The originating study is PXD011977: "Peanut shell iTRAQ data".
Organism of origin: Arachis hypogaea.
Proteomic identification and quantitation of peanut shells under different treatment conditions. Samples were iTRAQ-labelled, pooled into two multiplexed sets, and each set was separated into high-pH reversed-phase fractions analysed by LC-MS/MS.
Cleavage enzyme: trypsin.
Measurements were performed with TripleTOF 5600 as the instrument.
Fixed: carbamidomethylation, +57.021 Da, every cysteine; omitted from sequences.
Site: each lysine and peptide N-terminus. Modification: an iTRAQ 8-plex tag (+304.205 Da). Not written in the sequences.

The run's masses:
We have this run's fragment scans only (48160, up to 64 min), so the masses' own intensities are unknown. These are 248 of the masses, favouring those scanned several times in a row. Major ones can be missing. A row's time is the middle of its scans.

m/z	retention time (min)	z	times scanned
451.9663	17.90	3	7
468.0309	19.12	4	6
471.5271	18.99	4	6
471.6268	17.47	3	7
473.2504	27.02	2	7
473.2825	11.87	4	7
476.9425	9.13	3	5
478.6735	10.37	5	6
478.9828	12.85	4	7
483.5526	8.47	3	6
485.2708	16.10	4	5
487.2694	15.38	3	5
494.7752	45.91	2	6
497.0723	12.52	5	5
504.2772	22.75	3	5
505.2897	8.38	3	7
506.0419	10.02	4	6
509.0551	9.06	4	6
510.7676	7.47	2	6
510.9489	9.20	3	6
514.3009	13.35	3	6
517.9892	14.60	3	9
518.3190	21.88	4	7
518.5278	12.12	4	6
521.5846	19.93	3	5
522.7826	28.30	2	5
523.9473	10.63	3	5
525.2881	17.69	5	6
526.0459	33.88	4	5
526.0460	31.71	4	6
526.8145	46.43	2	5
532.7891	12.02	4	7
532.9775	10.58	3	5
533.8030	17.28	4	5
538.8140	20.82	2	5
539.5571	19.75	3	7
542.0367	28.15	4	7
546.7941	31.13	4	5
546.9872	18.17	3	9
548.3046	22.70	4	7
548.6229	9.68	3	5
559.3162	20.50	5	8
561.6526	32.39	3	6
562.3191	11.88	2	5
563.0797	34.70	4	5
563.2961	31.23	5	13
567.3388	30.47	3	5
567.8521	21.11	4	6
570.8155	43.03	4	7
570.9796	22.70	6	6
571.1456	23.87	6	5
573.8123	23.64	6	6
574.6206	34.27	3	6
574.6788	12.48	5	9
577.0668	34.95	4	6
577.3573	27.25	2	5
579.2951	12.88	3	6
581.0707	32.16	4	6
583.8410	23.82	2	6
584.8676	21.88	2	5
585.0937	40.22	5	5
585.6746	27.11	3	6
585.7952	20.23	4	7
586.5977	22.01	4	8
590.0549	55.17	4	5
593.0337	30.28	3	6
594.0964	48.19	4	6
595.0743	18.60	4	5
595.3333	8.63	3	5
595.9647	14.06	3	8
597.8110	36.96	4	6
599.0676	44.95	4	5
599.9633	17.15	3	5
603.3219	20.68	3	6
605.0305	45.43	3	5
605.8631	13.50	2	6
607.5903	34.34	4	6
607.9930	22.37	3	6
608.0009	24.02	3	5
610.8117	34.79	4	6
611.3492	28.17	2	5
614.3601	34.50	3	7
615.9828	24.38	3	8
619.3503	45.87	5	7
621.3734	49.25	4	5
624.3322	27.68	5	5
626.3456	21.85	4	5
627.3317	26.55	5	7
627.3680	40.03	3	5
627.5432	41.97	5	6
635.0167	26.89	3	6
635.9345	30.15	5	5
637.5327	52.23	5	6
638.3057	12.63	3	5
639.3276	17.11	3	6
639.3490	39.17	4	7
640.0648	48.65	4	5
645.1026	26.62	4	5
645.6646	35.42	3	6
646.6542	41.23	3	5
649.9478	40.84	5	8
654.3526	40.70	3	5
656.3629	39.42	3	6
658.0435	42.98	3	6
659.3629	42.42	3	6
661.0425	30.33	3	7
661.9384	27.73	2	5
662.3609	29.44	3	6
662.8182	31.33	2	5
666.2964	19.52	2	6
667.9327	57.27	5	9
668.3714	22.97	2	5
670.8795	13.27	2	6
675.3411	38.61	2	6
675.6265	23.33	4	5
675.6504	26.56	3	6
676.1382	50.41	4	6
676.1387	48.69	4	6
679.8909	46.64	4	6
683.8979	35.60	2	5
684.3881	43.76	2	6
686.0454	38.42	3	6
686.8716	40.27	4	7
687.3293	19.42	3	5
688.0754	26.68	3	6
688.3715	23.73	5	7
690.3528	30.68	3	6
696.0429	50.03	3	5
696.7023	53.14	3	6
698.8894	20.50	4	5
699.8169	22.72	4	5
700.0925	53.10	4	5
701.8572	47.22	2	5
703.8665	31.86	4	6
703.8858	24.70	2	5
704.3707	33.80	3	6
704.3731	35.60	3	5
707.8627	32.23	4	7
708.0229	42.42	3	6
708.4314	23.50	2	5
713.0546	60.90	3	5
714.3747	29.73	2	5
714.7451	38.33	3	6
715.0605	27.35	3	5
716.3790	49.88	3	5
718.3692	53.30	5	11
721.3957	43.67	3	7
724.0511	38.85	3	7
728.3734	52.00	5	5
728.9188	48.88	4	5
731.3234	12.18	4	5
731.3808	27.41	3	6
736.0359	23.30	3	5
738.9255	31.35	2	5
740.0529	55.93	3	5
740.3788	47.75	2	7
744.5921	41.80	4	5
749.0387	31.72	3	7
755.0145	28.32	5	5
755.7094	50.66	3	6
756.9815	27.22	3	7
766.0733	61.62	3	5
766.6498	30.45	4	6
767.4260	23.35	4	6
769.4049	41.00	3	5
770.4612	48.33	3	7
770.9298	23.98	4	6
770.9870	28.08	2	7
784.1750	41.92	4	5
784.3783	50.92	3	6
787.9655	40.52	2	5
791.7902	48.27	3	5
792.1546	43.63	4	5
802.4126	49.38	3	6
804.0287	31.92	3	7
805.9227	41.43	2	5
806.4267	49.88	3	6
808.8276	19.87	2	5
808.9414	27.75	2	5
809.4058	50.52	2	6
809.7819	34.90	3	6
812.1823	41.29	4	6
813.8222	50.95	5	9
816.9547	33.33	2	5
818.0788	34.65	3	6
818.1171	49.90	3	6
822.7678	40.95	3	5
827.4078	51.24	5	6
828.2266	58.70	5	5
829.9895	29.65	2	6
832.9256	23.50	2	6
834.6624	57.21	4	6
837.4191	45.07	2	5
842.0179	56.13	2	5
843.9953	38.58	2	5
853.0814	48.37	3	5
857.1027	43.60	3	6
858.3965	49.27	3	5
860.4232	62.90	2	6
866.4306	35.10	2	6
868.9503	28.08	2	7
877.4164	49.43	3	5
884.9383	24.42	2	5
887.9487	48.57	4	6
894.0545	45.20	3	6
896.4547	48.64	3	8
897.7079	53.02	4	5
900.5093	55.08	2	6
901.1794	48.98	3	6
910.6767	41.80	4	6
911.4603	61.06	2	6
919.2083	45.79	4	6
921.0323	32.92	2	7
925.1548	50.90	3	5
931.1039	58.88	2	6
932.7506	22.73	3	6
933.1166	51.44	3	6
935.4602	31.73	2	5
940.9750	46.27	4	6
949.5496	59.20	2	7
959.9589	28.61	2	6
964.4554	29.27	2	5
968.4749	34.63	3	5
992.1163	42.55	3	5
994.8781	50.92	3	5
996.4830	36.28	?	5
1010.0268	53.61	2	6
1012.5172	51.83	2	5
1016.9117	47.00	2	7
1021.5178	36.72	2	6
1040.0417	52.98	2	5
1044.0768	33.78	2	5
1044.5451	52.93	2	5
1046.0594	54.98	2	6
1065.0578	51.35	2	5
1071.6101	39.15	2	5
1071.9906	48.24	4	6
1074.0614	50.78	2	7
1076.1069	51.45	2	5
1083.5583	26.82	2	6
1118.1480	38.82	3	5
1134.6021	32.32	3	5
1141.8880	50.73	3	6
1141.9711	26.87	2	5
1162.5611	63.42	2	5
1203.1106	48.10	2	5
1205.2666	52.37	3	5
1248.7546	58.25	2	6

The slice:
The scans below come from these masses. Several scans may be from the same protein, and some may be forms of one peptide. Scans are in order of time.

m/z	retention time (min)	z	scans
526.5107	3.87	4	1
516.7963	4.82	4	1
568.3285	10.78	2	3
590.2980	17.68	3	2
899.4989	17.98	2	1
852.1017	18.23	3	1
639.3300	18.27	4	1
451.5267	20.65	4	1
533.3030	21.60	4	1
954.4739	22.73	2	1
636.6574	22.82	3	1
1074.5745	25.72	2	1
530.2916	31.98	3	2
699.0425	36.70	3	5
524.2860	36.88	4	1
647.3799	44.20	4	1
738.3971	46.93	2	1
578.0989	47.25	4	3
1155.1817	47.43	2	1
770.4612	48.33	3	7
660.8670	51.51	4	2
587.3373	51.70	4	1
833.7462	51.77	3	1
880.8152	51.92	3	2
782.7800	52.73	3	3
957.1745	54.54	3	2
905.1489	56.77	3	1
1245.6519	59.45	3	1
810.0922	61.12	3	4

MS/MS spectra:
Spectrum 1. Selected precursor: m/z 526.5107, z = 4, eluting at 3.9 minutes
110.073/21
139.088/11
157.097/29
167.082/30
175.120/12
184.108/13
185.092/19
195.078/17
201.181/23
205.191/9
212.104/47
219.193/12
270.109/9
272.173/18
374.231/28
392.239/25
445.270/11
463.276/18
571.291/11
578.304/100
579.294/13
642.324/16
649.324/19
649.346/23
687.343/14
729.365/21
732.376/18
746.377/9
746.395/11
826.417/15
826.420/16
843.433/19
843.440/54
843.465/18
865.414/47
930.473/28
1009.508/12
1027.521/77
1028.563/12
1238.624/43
Hits:
  SADATDPNPSPSGSSRPR 99%
Source protein: H15 domain-containing protein (Ahy_B05g075290, A0A444Z0V8)
Explained peaks: b3 (578.304), y10 (1027.521), y8 (843.440), int PN (212.104), b6 (865.414), y12 (1238.624), int PS-H2O (167.082), int PS-CO (157.097), y9 (930.473), b1 (392.239), b4 (649.346), y7-NH3 (729.365), int PS (185.092), b5-H2O (732.376), y2 (272.173), b2 (463.276), y6-NH3 (642.324), y8-NH3 (826.417), int PN-CO (184.108), y1 (175.120), y10-H2O (1009.508), y11^2 (571.291), b2-H2O (445.270), y7 (746.395)

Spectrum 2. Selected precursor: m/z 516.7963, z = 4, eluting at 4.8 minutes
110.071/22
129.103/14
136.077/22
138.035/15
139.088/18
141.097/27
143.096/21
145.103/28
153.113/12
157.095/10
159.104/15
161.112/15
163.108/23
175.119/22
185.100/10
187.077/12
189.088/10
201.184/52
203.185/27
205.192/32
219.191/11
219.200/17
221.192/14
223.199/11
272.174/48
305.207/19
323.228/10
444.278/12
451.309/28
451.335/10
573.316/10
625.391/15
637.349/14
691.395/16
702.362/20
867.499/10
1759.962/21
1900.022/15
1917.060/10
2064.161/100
Hits:
  REEFKGEEK 60%
  anything else 40%
Source protein: ATP synthase 24 kDa subunit, mitochondrial (Ahy_A03g011981, A0A445DS79), if the peptide is right
Explained peaks: b3-NH3 (702.362), a3 (691.395)

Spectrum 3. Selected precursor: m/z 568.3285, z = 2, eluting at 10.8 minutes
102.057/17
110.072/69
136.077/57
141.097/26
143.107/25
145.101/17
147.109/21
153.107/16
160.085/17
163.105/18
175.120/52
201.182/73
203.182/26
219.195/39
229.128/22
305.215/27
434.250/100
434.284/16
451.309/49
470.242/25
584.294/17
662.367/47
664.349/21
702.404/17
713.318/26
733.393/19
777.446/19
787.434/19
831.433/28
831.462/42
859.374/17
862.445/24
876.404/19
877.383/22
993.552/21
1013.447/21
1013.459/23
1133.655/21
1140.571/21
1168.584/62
Hits:
  ETELIAR 90%
Source protein: a variant or close relative of Chorismate synthase (Ahy_B06g080762, A0A444YJ24)
Explained peaks: b1 (434.250), y1 (175.120), cleaved tag (305.215), y2-NH3 (229.128), b3 (664.349), y6 (702.404)
Likely co-fragmented peptide: ELDAEYTEHYENHTGR (4+), giving y5 (584.294), b3 (662.367), b5 (862.445), y8 (1013.459)

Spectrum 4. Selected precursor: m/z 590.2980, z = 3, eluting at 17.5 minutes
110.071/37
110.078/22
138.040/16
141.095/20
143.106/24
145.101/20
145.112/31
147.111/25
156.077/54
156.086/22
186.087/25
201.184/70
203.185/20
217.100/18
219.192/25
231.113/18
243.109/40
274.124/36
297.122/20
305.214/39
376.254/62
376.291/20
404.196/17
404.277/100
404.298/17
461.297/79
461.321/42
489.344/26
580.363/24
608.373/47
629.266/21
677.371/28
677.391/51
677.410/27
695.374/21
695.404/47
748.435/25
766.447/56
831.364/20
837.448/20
Hits: not identified

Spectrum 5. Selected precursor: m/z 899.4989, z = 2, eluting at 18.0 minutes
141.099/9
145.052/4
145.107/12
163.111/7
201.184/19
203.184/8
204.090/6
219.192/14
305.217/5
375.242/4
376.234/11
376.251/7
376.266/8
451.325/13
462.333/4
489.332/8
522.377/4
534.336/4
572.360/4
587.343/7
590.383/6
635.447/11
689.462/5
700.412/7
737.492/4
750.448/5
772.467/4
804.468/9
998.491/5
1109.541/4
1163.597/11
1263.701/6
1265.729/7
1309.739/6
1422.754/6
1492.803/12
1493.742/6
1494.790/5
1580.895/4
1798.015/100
Hits:
  AITVDEDDIAK 80%
  anything else 20%
Source protein: (+)-lariciresinol reductase (Ahy_Scaffold1g107361, A0A444WVN0), if the peptide is right
Explained peaks: prec (1798.015), y1 (451.325), y3 (635.447), b5 (804.468), b2 (489.332), b1 (376.251), b3 (590.383), y10 (1422.754), b4 (689.462), y7 (1109.541), b3-H2O (572.360)

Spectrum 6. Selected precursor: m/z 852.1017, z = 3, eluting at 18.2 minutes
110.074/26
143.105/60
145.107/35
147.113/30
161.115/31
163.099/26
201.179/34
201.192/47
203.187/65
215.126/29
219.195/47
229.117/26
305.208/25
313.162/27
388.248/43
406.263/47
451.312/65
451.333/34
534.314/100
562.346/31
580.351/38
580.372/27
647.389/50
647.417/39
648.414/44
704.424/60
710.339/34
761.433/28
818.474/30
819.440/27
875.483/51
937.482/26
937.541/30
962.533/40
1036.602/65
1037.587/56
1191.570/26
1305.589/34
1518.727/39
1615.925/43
Hits:
  TQLGGGGSNDNNVVEEVEK 99%
Source protein: RNA helicase (Ahy_B04g071986, A0A444ZM60)
Explained peaks: b2 (534.314), y1 (451.312), y6 (1036.602), b4 (704.424), b7 (875.483), b3 (647.389), b1 (406.263), b8 (962.533), b13 (1518.727), y2 (580.351), y2-H2O (562.346), b6 (818.474), b5 (761.433), b10 (1191.570), cleaved tag (305.208)

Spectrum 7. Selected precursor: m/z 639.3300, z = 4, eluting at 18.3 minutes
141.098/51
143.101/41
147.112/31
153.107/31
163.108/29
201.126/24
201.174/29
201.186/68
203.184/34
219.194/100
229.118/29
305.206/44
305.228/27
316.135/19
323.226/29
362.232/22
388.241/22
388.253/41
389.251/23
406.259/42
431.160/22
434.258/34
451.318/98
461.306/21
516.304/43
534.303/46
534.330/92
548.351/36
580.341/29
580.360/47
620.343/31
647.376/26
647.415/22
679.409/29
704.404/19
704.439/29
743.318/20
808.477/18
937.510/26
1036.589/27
The same neutral mass as scan 6, at another charge and at about the same time. Recurring here: that scan's b1, y1, y2 and y6.
Hits:
  TQLGGGGSNDNNVVEEVEK 90%
Source protein: RNA helicase (Ahy_B04g071986, A0A444ZM60)
Explained peaks: y1 (451.318), y2 (580.360), b2-H2O (516.304), b1 (406.259), y6 (1036.589), y5 (937.510), b3 (647.415), y4 (808.477)

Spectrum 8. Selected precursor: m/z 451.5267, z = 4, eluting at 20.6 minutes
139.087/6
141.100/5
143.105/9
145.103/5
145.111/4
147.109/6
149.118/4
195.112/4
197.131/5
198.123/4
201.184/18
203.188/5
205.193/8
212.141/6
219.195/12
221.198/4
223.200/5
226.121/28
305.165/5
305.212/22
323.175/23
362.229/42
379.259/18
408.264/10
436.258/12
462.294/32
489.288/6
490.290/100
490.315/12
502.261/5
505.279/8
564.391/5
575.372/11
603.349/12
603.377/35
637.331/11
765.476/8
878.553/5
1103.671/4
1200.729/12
Hits:
  GQIPPQISNLK 99%
Source protein: Leucine-rich repeat-containing N-terminal plant-type domain-containing protein (Ahy_A03g010486, A0A445DM99)
Explained peaks: b2 (490.290), b1 (362.229), b3 (603.377), a2 (462.294), cleaved tag (305.212), y8 (1200.729), a3 (575.372), int PPQISN (637.331), y4 (765.476), y5 (878.553), int PP (195.112), y7 (1103.671)

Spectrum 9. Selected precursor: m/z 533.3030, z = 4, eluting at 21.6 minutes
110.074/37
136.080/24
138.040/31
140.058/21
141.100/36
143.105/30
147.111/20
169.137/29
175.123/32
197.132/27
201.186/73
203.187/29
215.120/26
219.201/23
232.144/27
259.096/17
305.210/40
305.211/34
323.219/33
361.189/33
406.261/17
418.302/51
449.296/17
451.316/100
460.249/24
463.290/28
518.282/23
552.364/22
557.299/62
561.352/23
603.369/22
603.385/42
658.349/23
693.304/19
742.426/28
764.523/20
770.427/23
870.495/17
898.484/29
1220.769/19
Hits:
  LANIDGVNQHLVTK 40%
  anything else 60%
Source protein: ATP-dependent DNA helicase (Ahy_B09g095816, A0A444XH38), if the peptide is right
Explained peaks: y1 (451.316), b1 (418.302), imm H (110.074), cleaved tag (305.211), y2 (552.364), b3 (603.369), y4 (764.523), b6-H2O (870.495)

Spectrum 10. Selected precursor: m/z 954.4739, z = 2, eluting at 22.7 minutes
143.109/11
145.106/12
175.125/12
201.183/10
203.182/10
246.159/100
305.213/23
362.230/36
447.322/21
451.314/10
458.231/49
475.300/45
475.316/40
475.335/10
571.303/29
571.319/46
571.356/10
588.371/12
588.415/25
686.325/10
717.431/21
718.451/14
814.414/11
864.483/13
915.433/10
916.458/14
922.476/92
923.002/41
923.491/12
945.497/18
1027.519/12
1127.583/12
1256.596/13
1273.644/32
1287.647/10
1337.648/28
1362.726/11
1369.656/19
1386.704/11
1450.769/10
Hits:
  GIIEM[Oxidation]ETQDIPDAR 99%
Source protein: ATP synthase 24 kDa subunit, mitochondrial (Ahy_A03g011981, A0A445DS79)
Explained peaks: y2 (246.159), y4 (458.231), y5 (571.319), b2 (475.316), b1 (362.230), b9-CH4SO (1273.644), b9 (1337.648), cleaved tag (305.213), b4 (717.431), a2 (447.322), y12-CH4SO (1369.656), prec-H2O^2 (945.497), b5 (864.483), y7 (814.414)

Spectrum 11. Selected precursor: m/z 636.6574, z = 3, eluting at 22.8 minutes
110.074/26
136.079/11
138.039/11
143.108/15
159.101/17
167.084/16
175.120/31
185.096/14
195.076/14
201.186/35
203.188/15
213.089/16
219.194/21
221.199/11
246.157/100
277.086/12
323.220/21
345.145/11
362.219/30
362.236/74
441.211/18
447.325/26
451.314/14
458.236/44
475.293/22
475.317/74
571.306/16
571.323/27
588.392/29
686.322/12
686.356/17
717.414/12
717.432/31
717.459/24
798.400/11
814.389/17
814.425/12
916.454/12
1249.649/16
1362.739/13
Same neutral mass as scan 10, at another charge and at about the same time. The peaks in common include that scan's b1, b2, b4, y2, y4 and y5.
Hits:
  GIIEM[Oxidation]ETQDIPDAR 99%
Source protein: ATP synthase 24 kDa subunit, mitochondrial (Ahy_A03g011981, A0A445DS79)
Explained peaks: y2 (246.157), b2 (475.317), b1 (362.236), y4 (458.236), b4 (717.432), y1 (175.120), b3 (588.392), y5 (571.323), a2 (447.325), y4-NH3 (441.211), y7 (814.389), y6 (686.356), int PD (213.089), int EM[Oxidation] (277.086)

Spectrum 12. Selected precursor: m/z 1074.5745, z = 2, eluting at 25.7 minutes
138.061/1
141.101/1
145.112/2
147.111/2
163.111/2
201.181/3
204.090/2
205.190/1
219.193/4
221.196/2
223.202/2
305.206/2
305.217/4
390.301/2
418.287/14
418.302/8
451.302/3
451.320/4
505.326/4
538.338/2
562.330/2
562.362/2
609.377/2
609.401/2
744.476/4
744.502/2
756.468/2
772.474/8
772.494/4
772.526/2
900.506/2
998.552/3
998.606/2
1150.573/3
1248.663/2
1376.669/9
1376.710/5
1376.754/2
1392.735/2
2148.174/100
Hits:
  ISGPIPESYGSFASK 99%
Source protein: Leucine-rich repeat-containing N-terminal plant-type domain-containing protein (Ahy_A03g010486, A0A445DM99)
Explained peaks: prec (2148.174), b1 (418.302), y10 (1376.710), b5 (772.494), b2 (505.326), y1 (451.320), b11 (1392.735), a1 (390.301), b9 (1248.663), y4 (756.468), y3 (609.377), y6 (900.506)

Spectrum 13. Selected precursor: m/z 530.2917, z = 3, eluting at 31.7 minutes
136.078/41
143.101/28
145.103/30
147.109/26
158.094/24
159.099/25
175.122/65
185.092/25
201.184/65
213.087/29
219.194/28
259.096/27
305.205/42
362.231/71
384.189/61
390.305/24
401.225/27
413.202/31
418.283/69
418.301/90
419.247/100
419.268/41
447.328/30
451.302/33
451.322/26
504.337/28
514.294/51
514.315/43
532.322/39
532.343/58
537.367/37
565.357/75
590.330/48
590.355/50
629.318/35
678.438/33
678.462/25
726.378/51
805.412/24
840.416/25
Hits:
  LFLANPDLPER 90%
Source protein: NADH:flavin oxidoreductase/NADH oxidase N-terminal domain-containing protein (Ahy_A06g030606, A0A445CWS4)
Explained peaks: b1 (418.301), b2 (565.357), y1 (175.122), y3-NH3 (384.189), y4 (514.294), y6 (726.378), a2 (537.367), y5 (629.318), b3 (678.438), y7 (840.416), a1 (390.305), y1-NH3 (158.094)

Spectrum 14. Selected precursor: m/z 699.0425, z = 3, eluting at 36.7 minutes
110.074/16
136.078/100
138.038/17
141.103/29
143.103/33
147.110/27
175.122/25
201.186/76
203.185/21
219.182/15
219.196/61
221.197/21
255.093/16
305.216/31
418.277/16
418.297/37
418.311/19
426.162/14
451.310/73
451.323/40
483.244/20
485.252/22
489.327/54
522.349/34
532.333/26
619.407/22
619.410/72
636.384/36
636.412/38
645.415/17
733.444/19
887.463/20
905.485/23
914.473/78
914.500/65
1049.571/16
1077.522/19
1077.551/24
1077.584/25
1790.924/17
Hits:
  LAFYDYIGN[Deamidated]NPAK 90%
Source protein: Photosystem II CP47 reaction center protein (psbB, A0A191UJ98)
Explained peaks: imm Y (136.078), b5 (914.500), b2 (489.327), y1 (451.323), b3 (636.412), b1 (418.297), y2 (522.349), b6 (1077.551), y6 (905.485), y3 (619.407), y4 (733.444), int FYD (426.162)

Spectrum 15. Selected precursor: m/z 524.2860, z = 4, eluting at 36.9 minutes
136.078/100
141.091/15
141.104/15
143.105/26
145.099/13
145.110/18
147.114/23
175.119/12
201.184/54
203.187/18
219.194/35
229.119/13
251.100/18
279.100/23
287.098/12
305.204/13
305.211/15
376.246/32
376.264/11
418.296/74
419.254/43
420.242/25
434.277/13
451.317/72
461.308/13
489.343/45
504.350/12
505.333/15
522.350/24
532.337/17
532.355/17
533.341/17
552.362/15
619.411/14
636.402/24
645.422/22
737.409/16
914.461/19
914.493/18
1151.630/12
Compared with scan 14, this peptide measures about 0.99 Da lighter. Shared peaks include scan 14's b1, b3, b5, y1, y2 and y3.
Hits:
  LAFYDYIGNNPAK 99%
Source protein: Photosystem II CP47 reaction center protein (psbB, A0A191UJ98)
Explained peaks: imm Y (136.078), b1 (418.296), y1 (451.317), b2 (489.343), b3 (636.402), y2 (522.350), b5 (914.493), cleaved tag (305.211), y2-NH3 (505.333), y3 (619.411)

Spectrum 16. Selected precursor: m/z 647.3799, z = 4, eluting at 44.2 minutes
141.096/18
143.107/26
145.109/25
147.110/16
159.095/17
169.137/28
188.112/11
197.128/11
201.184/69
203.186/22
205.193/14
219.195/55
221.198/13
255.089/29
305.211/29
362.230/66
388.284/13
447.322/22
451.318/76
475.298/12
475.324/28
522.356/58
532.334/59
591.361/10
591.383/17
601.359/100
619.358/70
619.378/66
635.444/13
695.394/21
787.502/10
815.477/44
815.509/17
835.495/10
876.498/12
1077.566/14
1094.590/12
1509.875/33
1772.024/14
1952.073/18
Hits:
  GLGSPVFDKLEAELAK 90%
  GIGSPVFDKLEAELAK 10%
Source protein: Chorismate synthase (Ahy_B06g080762, A0A444YJ24)
Explained peaks, assuming the first: b4-H2O (601.359), y1 (451.318), b4 (619.378), b1 (362.230), b3 (532.334), y2 (522.356), b6 (815.477), b9 (1509.875), cleaved tag (305.211), b2 (475.324), a2 (447.322), int FDK (695.394), b13 (1952.073), b8 (1077.566), y10 (1772.024), y3 (635.444), b11^2 (876.498), int PV (197.128), y10^3 (591.361), y5 (835.495)

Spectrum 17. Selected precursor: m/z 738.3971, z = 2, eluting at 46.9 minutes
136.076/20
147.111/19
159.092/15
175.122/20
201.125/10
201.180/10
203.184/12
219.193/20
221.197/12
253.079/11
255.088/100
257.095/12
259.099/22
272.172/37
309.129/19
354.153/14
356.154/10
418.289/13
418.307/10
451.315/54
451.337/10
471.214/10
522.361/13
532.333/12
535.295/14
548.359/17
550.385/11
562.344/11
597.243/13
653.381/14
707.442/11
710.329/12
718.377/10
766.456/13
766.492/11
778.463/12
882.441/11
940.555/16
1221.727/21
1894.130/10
Hits: no peptide assigned

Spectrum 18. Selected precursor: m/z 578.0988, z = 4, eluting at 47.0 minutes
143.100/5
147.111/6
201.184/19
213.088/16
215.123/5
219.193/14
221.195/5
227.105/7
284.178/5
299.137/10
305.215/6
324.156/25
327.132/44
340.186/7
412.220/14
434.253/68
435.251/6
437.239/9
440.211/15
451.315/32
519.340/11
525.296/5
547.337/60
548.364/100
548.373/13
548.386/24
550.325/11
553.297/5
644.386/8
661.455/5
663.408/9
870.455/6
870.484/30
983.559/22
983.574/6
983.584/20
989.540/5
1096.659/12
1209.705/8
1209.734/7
Hits:
  EIPPELILPDNILPK 99%
Source protein: Gamma carbonic anhydrase 1 (Ahy_B06g086132, A0A444YWV3)
Explained peaks: b1 (434.253), b2 (547.337), y1 (451.315), b5 (870.484), int PPE (324.156), int LPDN (440.211), y2 (548.373), b7 (1096.659), a2 (519.340), int PPELI (550.325), int PPELIL (663.408), int IPPE (437.239), b3 (644.386), b8 (1209.734), int PEL (340.186), b6 (983.574), int PDNIL (553.297), y3 (661.455)

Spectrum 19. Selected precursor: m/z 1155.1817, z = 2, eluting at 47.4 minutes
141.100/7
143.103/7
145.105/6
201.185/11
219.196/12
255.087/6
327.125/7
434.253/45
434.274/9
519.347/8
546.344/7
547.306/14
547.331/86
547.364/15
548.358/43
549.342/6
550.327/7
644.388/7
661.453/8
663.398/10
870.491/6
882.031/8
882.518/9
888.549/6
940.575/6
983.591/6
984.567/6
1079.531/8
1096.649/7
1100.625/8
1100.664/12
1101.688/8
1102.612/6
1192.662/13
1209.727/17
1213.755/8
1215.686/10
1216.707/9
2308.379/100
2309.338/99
Same neutral mass as scan 18, at another charge and at about the same time. Recurring here: scan 18's b1, b2, b3, b5, b7, b8 and y3.
Hits:
  EIPPELILPDNILPK 99%
Source protein: Gamma carbonic anhydrase 1 (Ahy_B06g086132, A0A444YWV3)
Explained peaks: b2 (547.331), b1 (434.253), b8 (1209.727), y7 (1100.664), y13^2 (882.031), y8 (1213.755), a2 (519.347), y3 (661.453), b7 (1096.649), b3 (644.388), b5 (870.491)

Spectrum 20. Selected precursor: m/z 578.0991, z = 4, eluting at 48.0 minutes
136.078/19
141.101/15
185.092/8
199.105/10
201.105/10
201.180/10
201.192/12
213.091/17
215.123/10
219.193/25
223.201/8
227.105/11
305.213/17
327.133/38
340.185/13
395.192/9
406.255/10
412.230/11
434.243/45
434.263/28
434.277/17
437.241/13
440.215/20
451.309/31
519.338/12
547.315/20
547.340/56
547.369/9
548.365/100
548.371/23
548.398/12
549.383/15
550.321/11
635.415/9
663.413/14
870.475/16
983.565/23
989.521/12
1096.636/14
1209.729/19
Same precursor as scan 18. Recurring here: scan 18's b1, b2, b5, b6, b7, b8, y1 and y2.
Hits:
  EIPPELILPDNILPK 99%
Source protein: Gamma carbonic anhydrase 1 (Ahy_B06g086132, A0A444YWV3)
Explained peaks: b2 (547.340), y1 (451.309), b1 (434.263), b6 (983.565), y2 (548.371), b8 (1209.729), cleaved tag (305.213), b5 (870.475), b7 (1096.636), int PEL (340.185), a2 (519.338), int PPELI (550.321), a1 (406.255)

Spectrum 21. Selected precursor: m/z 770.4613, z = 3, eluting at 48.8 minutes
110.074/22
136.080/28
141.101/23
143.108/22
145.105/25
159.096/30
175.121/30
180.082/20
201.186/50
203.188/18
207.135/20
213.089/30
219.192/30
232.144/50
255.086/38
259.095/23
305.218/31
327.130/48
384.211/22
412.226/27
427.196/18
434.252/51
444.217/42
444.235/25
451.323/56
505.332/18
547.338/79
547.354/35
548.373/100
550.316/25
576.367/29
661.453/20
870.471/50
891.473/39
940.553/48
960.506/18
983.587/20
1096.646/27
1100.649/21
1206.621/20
Same neutral mass as scan 18, in a different charge state, but 2 min later. The peaks in common include scan 18's b1, b2, b5, b6, b7, y1, y2 and y3.
Hits:
  EIPPELILPDNILPK 99%
Source protein: Gamma carbonic anhydrase 1 (Ahy_B06g086132, A0A444YWV3)
Explained peaks: y2 (548.373), b2 (547.338), y1 (451.323), b1 (434.252), b5 (870.471), int PDN (327.130), b7 (1096.646), y7 (1100.649), y3 (661.453), b6 (983.587)

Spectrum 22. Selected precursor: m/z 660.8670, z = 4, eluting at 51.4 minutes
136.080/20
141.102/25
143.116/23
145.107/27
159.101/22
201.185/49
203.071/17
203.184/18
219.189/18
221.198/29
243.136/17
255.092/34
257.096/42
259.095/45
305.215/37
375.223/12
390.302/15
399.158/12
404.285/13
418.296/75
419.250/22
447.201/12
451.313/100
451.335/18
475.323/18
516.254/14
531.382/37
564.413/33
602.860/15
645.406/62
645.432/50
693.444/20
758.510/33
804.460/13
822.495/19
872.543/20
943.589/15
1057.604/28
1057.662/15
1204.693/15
Hits:
  LLNINANFISDEGIEELK 99%
Source protein: WPP domain-containing protein (Ahy_B02g059146, A0A445AG80)
Explained peaks: y1 (451.313), b1 (418.296), b3 (645.432), cleaved tag (305.215), b2 (531.382), b4 (758.510), y2 (564.413), y3 (693.444), b5 (872.543), y4 (822.495), b6 (943.589), a1 (390.302), b8 (1204.693), int NANF (447.201)

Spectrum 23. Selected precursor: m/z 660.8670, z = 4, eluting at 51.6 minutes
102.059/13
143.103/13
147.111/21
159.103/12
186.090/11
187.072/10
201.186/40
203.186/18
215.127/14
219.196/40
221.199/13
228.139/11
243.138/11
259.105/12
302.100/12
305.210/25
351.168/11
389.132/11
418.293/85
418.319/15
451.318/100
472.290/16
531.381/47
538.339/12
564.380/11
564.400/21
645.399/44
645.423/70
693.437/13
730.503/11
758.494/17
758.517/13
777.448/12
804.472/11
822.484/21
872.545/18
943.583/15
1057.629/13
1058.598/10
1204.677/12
Same precursor as scan 22 and at about the same time. Recurring here: that scan's b4, b5, b6, b8, y1, y2, y3 and y4.
Hits:
  LLNINANFISDEGIEELK 99%
Source protein: WPP domain-containing protein (Ahy_B02g059146, A0A445AG80)
Explained peaks: y1 (451.318), b1 (418.293), b3 (645.423), b2 (531.381), cleaved tag (305.210), y2 (564.400), y4 (822.484), b5 (872.545), b6 (943.583), b7 (1057.629), b4 (758.517), y3 (693.437), b8 (1204.677), int SDEG (389.132), y4-H2O (804.472), int EG (187.072)

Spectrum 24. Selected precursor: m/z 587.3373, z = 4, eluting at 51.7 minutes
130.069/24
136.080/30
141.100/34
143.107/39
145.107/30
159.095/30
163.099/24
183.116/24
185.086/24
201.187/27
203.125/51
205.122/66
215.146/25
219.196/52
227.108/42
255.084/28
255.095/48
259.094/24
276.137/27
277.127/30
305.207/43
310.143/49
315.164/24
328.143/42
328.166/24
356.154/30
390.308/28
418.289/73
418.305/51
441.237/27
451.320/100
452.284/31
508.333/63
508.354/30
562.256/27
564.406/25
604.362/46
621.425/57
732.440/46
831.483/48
Hits:
  LWQVPETLPEEVLGK 90%
Source protein: NAD(P)H dehydrogenase (quinone) (Ahy_A02g005799, A0A445DRP4)
Explained peaks: y1 (451.320), b1 (418.289), y2 (508.333), y3 (621.425), b3 (732.440), a1 (390.308), int PETL (441.237)

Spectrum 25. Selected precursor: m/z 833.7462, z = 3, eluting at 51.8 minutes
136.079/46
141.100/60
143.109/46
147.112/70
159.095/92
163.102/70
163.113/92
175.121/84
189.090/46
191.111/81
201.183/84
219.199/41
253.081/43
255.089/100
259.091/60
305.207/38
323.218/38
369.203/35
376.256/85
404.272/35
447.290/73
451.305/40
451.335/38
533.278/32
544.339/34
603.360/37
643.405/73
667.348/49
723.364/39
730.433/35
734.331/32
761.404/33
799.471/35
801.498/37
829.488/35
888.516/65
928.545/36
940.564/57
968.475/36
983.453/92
Hits:
  AAPVWVDTGDTVANMYSELR 90%
Source protein: Smr domain-containing protein (Ahy_B10g104707, A0A444X689)
Explained peaks: imm W (159.095), y8 (983.453), b1 (376.256), y1 (175.121), b2 (447.290), b4 (643.405), y5 (667.348), a5 (801.498), b6 (928.545), b5 (829.488), b3 (544.339)

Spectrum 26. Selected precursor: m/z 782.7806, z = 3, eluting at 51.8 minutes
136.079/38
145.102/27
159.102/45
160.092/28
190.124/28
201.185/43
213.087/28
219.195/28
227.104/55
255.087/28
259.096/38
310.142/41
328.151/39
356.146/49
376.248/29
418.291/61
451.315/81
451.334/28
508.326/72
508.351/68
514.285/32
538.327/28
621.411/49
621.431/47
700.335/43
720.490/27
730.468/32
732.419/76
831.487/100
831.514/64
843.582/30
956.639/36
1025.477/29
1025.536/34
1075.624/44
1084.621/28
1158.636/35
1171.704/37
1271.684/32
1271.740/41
Same neutral mass as scan 24, in a different charge state and at about the same time. Shared peaks include that scan's b1, y1 and y3.
Hits:
  LWQVPETLPEEVLGK 99%
Source protein: NAD(P)H dehydrogenase (quinone) (Ahy_A02g005799, A0A445DRP4)
Explained peaks: y1 (451.315), b4 (831.514), b1 (418.291), int PEE (356.146), y3 (621.431), y7 (1075.624), b8 (1271.740), int PET (328.151), y8-NH3 (1171.704), b7 (1158.636), y7^2 (538.327), y4 (720.490)

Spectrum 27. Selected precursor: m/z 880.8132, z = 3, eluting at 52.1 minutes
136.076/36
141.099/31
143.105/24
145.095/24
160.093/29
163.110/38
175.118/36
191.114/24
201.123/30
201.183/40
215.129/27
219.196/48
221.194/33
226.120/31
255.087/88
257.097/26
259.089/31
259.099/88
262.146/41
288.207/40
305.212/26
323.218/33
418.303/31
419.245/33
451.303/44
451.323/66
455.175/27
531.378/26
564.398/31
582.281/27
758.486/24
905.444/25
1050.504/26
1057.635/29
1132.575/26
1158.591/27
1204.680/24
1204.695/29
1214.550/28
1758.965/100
The same neutral mass as scan 22, in a different charge state. The peaks in common include that scan's b1, b2, b8 and y1.
Hits:
  LLNINANFISDEGIEELK 90%
Source protein: WPP domain-containing protein (Ahy_B02g059146, A0A445AG80)
Explained peaks: y1 (451.323), b1 (418.303), y2 (564.398), b8 (1204.695), b7 (1057.635), b2 (531.378), cleaved tag (305.212)

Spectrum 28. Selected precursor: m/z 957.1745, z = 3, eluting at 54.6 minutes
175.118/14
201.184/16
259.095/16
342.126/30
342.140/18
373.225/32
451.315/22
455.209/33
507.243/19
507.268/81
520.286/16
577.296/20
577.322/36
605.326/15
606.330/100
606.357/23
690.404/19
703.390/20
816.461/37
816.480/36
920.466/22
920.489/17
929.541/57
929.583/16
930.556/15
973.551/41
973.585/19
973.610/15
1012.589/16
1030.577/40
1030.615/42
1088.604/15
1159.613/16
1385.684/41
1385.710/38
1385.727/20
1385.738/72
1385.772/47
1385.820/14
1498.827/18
Hits:
  SDVPIITPN[Deamidated]ELPEADGLLLGFPTR 70%
  SDVPIITPNELPEADGLLLGFPTR with an M+1 precursor 20%
Source protein: NAD(P)H dehydrogenase (quinone) (Ahy_A02g005799, A0A445DRP4)
Explained peaks, assuming the first: b3 (606.330), b2 (507.268), y13 (1385.738), b7 (1030.615), b5 (816.480), y3 (373.225), int PN[Deamidated]E (342.126), b4 (703.390), y6 (690.404), y9 (973.585), y14 (1498.827), y17^2 (920.489), b7-H2O (1012.589), y4 (520.286), y10 (1088.604), y1 (175.118)

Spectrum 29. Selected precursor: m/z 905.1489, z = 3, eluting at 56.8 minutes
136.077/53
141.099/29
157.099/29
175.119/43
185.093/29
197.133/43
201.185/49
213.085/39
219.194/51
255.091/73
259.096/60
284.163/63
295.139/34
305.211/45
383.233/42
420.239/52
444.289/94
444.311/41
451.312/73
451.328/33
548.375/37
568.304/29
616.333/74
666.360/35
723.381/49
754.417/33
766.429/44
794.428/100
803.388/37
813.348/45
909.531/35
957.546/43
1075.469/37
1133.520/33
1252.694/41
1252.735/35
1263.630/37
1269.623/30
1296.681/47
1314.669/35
Hits:
  RMPTFFETFPVVLIDGDGIVR 90%
Source protein: Photosystem II CP47 reaction center protein (psbB, A0A191UJ98)
Explained peaks: y4 (444.289), y6 (616.333), b8-H2O (1296.681), cleaved tag (305.211), y9 (957.546), y1 (175.119), y12 (1252.735), b8 (1314.669)

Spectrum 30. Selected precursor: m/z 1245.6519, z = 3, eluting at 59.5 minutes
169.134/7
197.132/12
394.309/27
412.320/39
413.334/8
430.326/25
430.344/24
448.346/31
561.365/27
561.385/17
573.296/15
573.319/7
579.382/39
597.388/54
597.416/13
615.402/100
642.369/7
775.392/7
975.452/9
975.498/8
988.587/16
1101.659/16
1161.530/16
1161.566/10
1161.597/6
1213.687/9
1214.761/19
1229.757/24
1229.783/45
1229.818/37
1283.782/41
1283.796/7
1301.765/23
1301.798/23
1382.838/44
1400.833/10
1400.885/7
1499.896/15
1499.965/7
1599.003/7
Hits:
  YRPAVPILSVVVPVLTTDSFDWSISDETPAR 90%
Source protein: Pyruvate kinase (Ahy_A05g023588, A0A445D3V5)
Explained peaks: b10-H2O (1382.838), b9-H2O (1283.782), b9 (1301.798), b8 (1214.761), b7 (1101.659), b6 (988.587), y5 (573.296), b11 (1499.896), y10 (1161.566), b10 (1400.833), b12 (1599.003)

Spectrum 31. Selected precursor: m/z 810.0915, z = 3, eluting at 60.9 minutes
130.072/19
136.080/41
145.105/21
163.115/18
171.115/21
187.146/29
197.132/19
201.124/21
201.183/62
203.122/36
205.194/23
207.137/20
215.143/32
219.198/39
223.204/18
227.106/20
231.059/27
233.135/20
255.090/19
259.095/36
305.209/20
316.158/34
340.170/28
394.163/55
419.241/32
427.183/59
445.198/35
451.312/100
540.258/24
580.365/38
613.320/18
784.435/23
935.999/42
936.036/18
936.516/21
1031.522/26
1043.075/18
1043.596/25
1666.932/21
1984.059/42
Hits: unassigned

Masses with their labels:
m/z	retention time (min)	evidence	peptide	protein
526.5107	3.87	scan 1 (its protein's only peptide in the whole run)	SADATDPNPSPSGSSRPR	H15 domain-containing protein (A0A444Z0V8) (rests on one peptide)
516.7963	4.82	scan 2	REEFKGEEK (uncertain)	ATP synthase 24 kDa subunit, mitochondrial (A0A445DS79), if the peptide is right
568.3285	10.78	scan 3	ETELIAR	a variant or close relative of Chorismate synthase (A0A444YJ24)
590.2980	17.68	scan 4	unknown	-
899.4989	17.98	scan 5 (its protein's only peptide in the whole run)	AITVDEDDIAK (uncertain)	(+)-lariciresinol reductase (A0A444WVN0), if the peptide is right (rests on one peptide)
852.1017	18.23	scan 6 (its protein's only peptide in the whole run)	TQLGGGGSNDNNVVEEVEK	RNA helicase (A0A444ZM60) (rests on one peptide)
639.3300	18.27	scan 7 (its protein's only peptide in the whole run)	TQLGGGGSNDNNVVEEVEK	RNA helicase (A0A444ZM60) (rests on one peptide)
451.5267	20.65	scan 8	GQIPPQISNLK	Leucine-rich repeat-containing N-terminal plant-type domain-containing protein (A0A445DM99)
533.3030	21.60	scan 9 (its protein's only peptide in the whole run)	LANIDGVNQHLVTK (only a guess)	ATP-dependent DNA helicase (A0A444XH38), if the peptide is right (rests on one peptide)
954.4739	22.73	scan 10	GIIEM[Oxidation]ETQDIPDAR	ATP synthase 24 kDa subunit, mitochondrial (A0A445DS79)
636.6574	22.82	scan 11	GIIEM[Oxidation]ETQDIPDAR	ATP synthase 24 kDa subunit, mitochondrial (A0A445DS79)
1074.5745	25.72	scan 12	ISGPIPESYGSFASK	Leucine-rich repeat-containing N-terminal plant-type domain-containing protein (A0A445DM99)
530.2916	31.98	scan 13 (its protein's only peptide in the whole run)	LFLANPDLPER	NADH:flavin oxidoreductase/NADH oxidase N-terminal domain-containing protein (A0A445CWS4) (rests on one peptide)
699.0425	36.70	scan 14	LAFYDYIGN[Deamidated]NPAK	psbB
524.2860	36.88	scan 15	LAFYDYIGNNPAK	psbB
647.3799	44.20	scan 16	GLGSPVFDKLEAELAK	Chorismate synthase (A0A444YJ24)
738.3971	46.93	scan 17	unknown	-
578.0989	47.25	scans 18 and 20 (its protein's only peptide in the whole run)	EIPPELILPDNILPK	Gamma carbonic anhydrase 1 (A0A444YWV3) (rests on one peptide)
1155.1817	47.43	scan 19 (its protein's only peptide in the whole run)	EIPPELILPDNILPK	Gamma carbonic anhydrase 1 (A0A444YWV3) (rests on one peptide)
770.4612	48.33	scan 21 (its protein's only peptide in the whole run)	EIPPELILPDNILPK	Gamma carbonic anhydrase 1 (A0A444YWV3) (rests on one peptide)
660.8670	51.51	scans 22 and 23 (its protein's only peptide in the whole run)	LLNINANFISDEGIEELK	WPP domain-containing protein (A0A445AG80) (rests on one peptide)
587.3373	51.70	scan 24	LWQVPETLPEEVLGK	NAD(P)H dehydrogenase (quinone) (A0A445DRP4)
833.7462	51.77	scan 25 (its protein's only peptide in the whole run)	AAPVWVDTGDTVANMYSELR	Smr domain-containing protein (A0A444X689) (rests on one peptide)
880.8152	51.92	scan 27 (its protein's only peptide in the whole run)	LLNINANFISDEGIEELK	WPP domain-containing protein (A0A445AG80) (rests on one peptide)
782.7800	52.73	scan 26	LWQVPETLPEEVLGK	NAD(P)H dehydrogenase (quinone) (A0A445DRP4)
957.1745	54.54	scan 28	SDVPIITPN[Deamidated]ELPEADGLLLGFPTR (uncertain)	NAD(P)H dehydrogenase (quinone) (A0A445DRP4)
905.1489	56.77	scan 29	RMPTFFETFPVVLIDGDGIVR	psbB
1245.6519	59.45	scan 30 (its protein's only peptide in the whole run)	YRPAVPILSVVVPVLTTDSFDWSISDETPAR	Pyruvate kinase (A0A445D3V5) (rests on one peptide)
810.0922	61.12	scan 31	unknown	-

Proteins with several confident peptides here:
- Scans 3 and 16: 2 peptides of Chorismate synthase (Ahy_B06g080762, A0A444YJ24) or of its close relatives.
- Scans 8 and 12: 2 peptides of Leucine-rich repeat-containing N-terminal plant-type domain-containing protein (Ahy_A03g010486, A0A445DM99). These scans cover residues 116-126 and 186-200 of its 342 residues.
- Scans 14, 15 and 29: 2 peptides of Photosystem II CP47 reaction center protein (psbB, A0A191UJ98). These scans cover residues 309-321 and 358-378 of its 508 residues.
- Scans 24, 26 and 28: 2 peptides of NAD(P)H dehydrogenase (quinone) (Ahy_A02g005799, A0A445DRP4). These scans cover residues 38-52 and 59-82 of its 204 residues.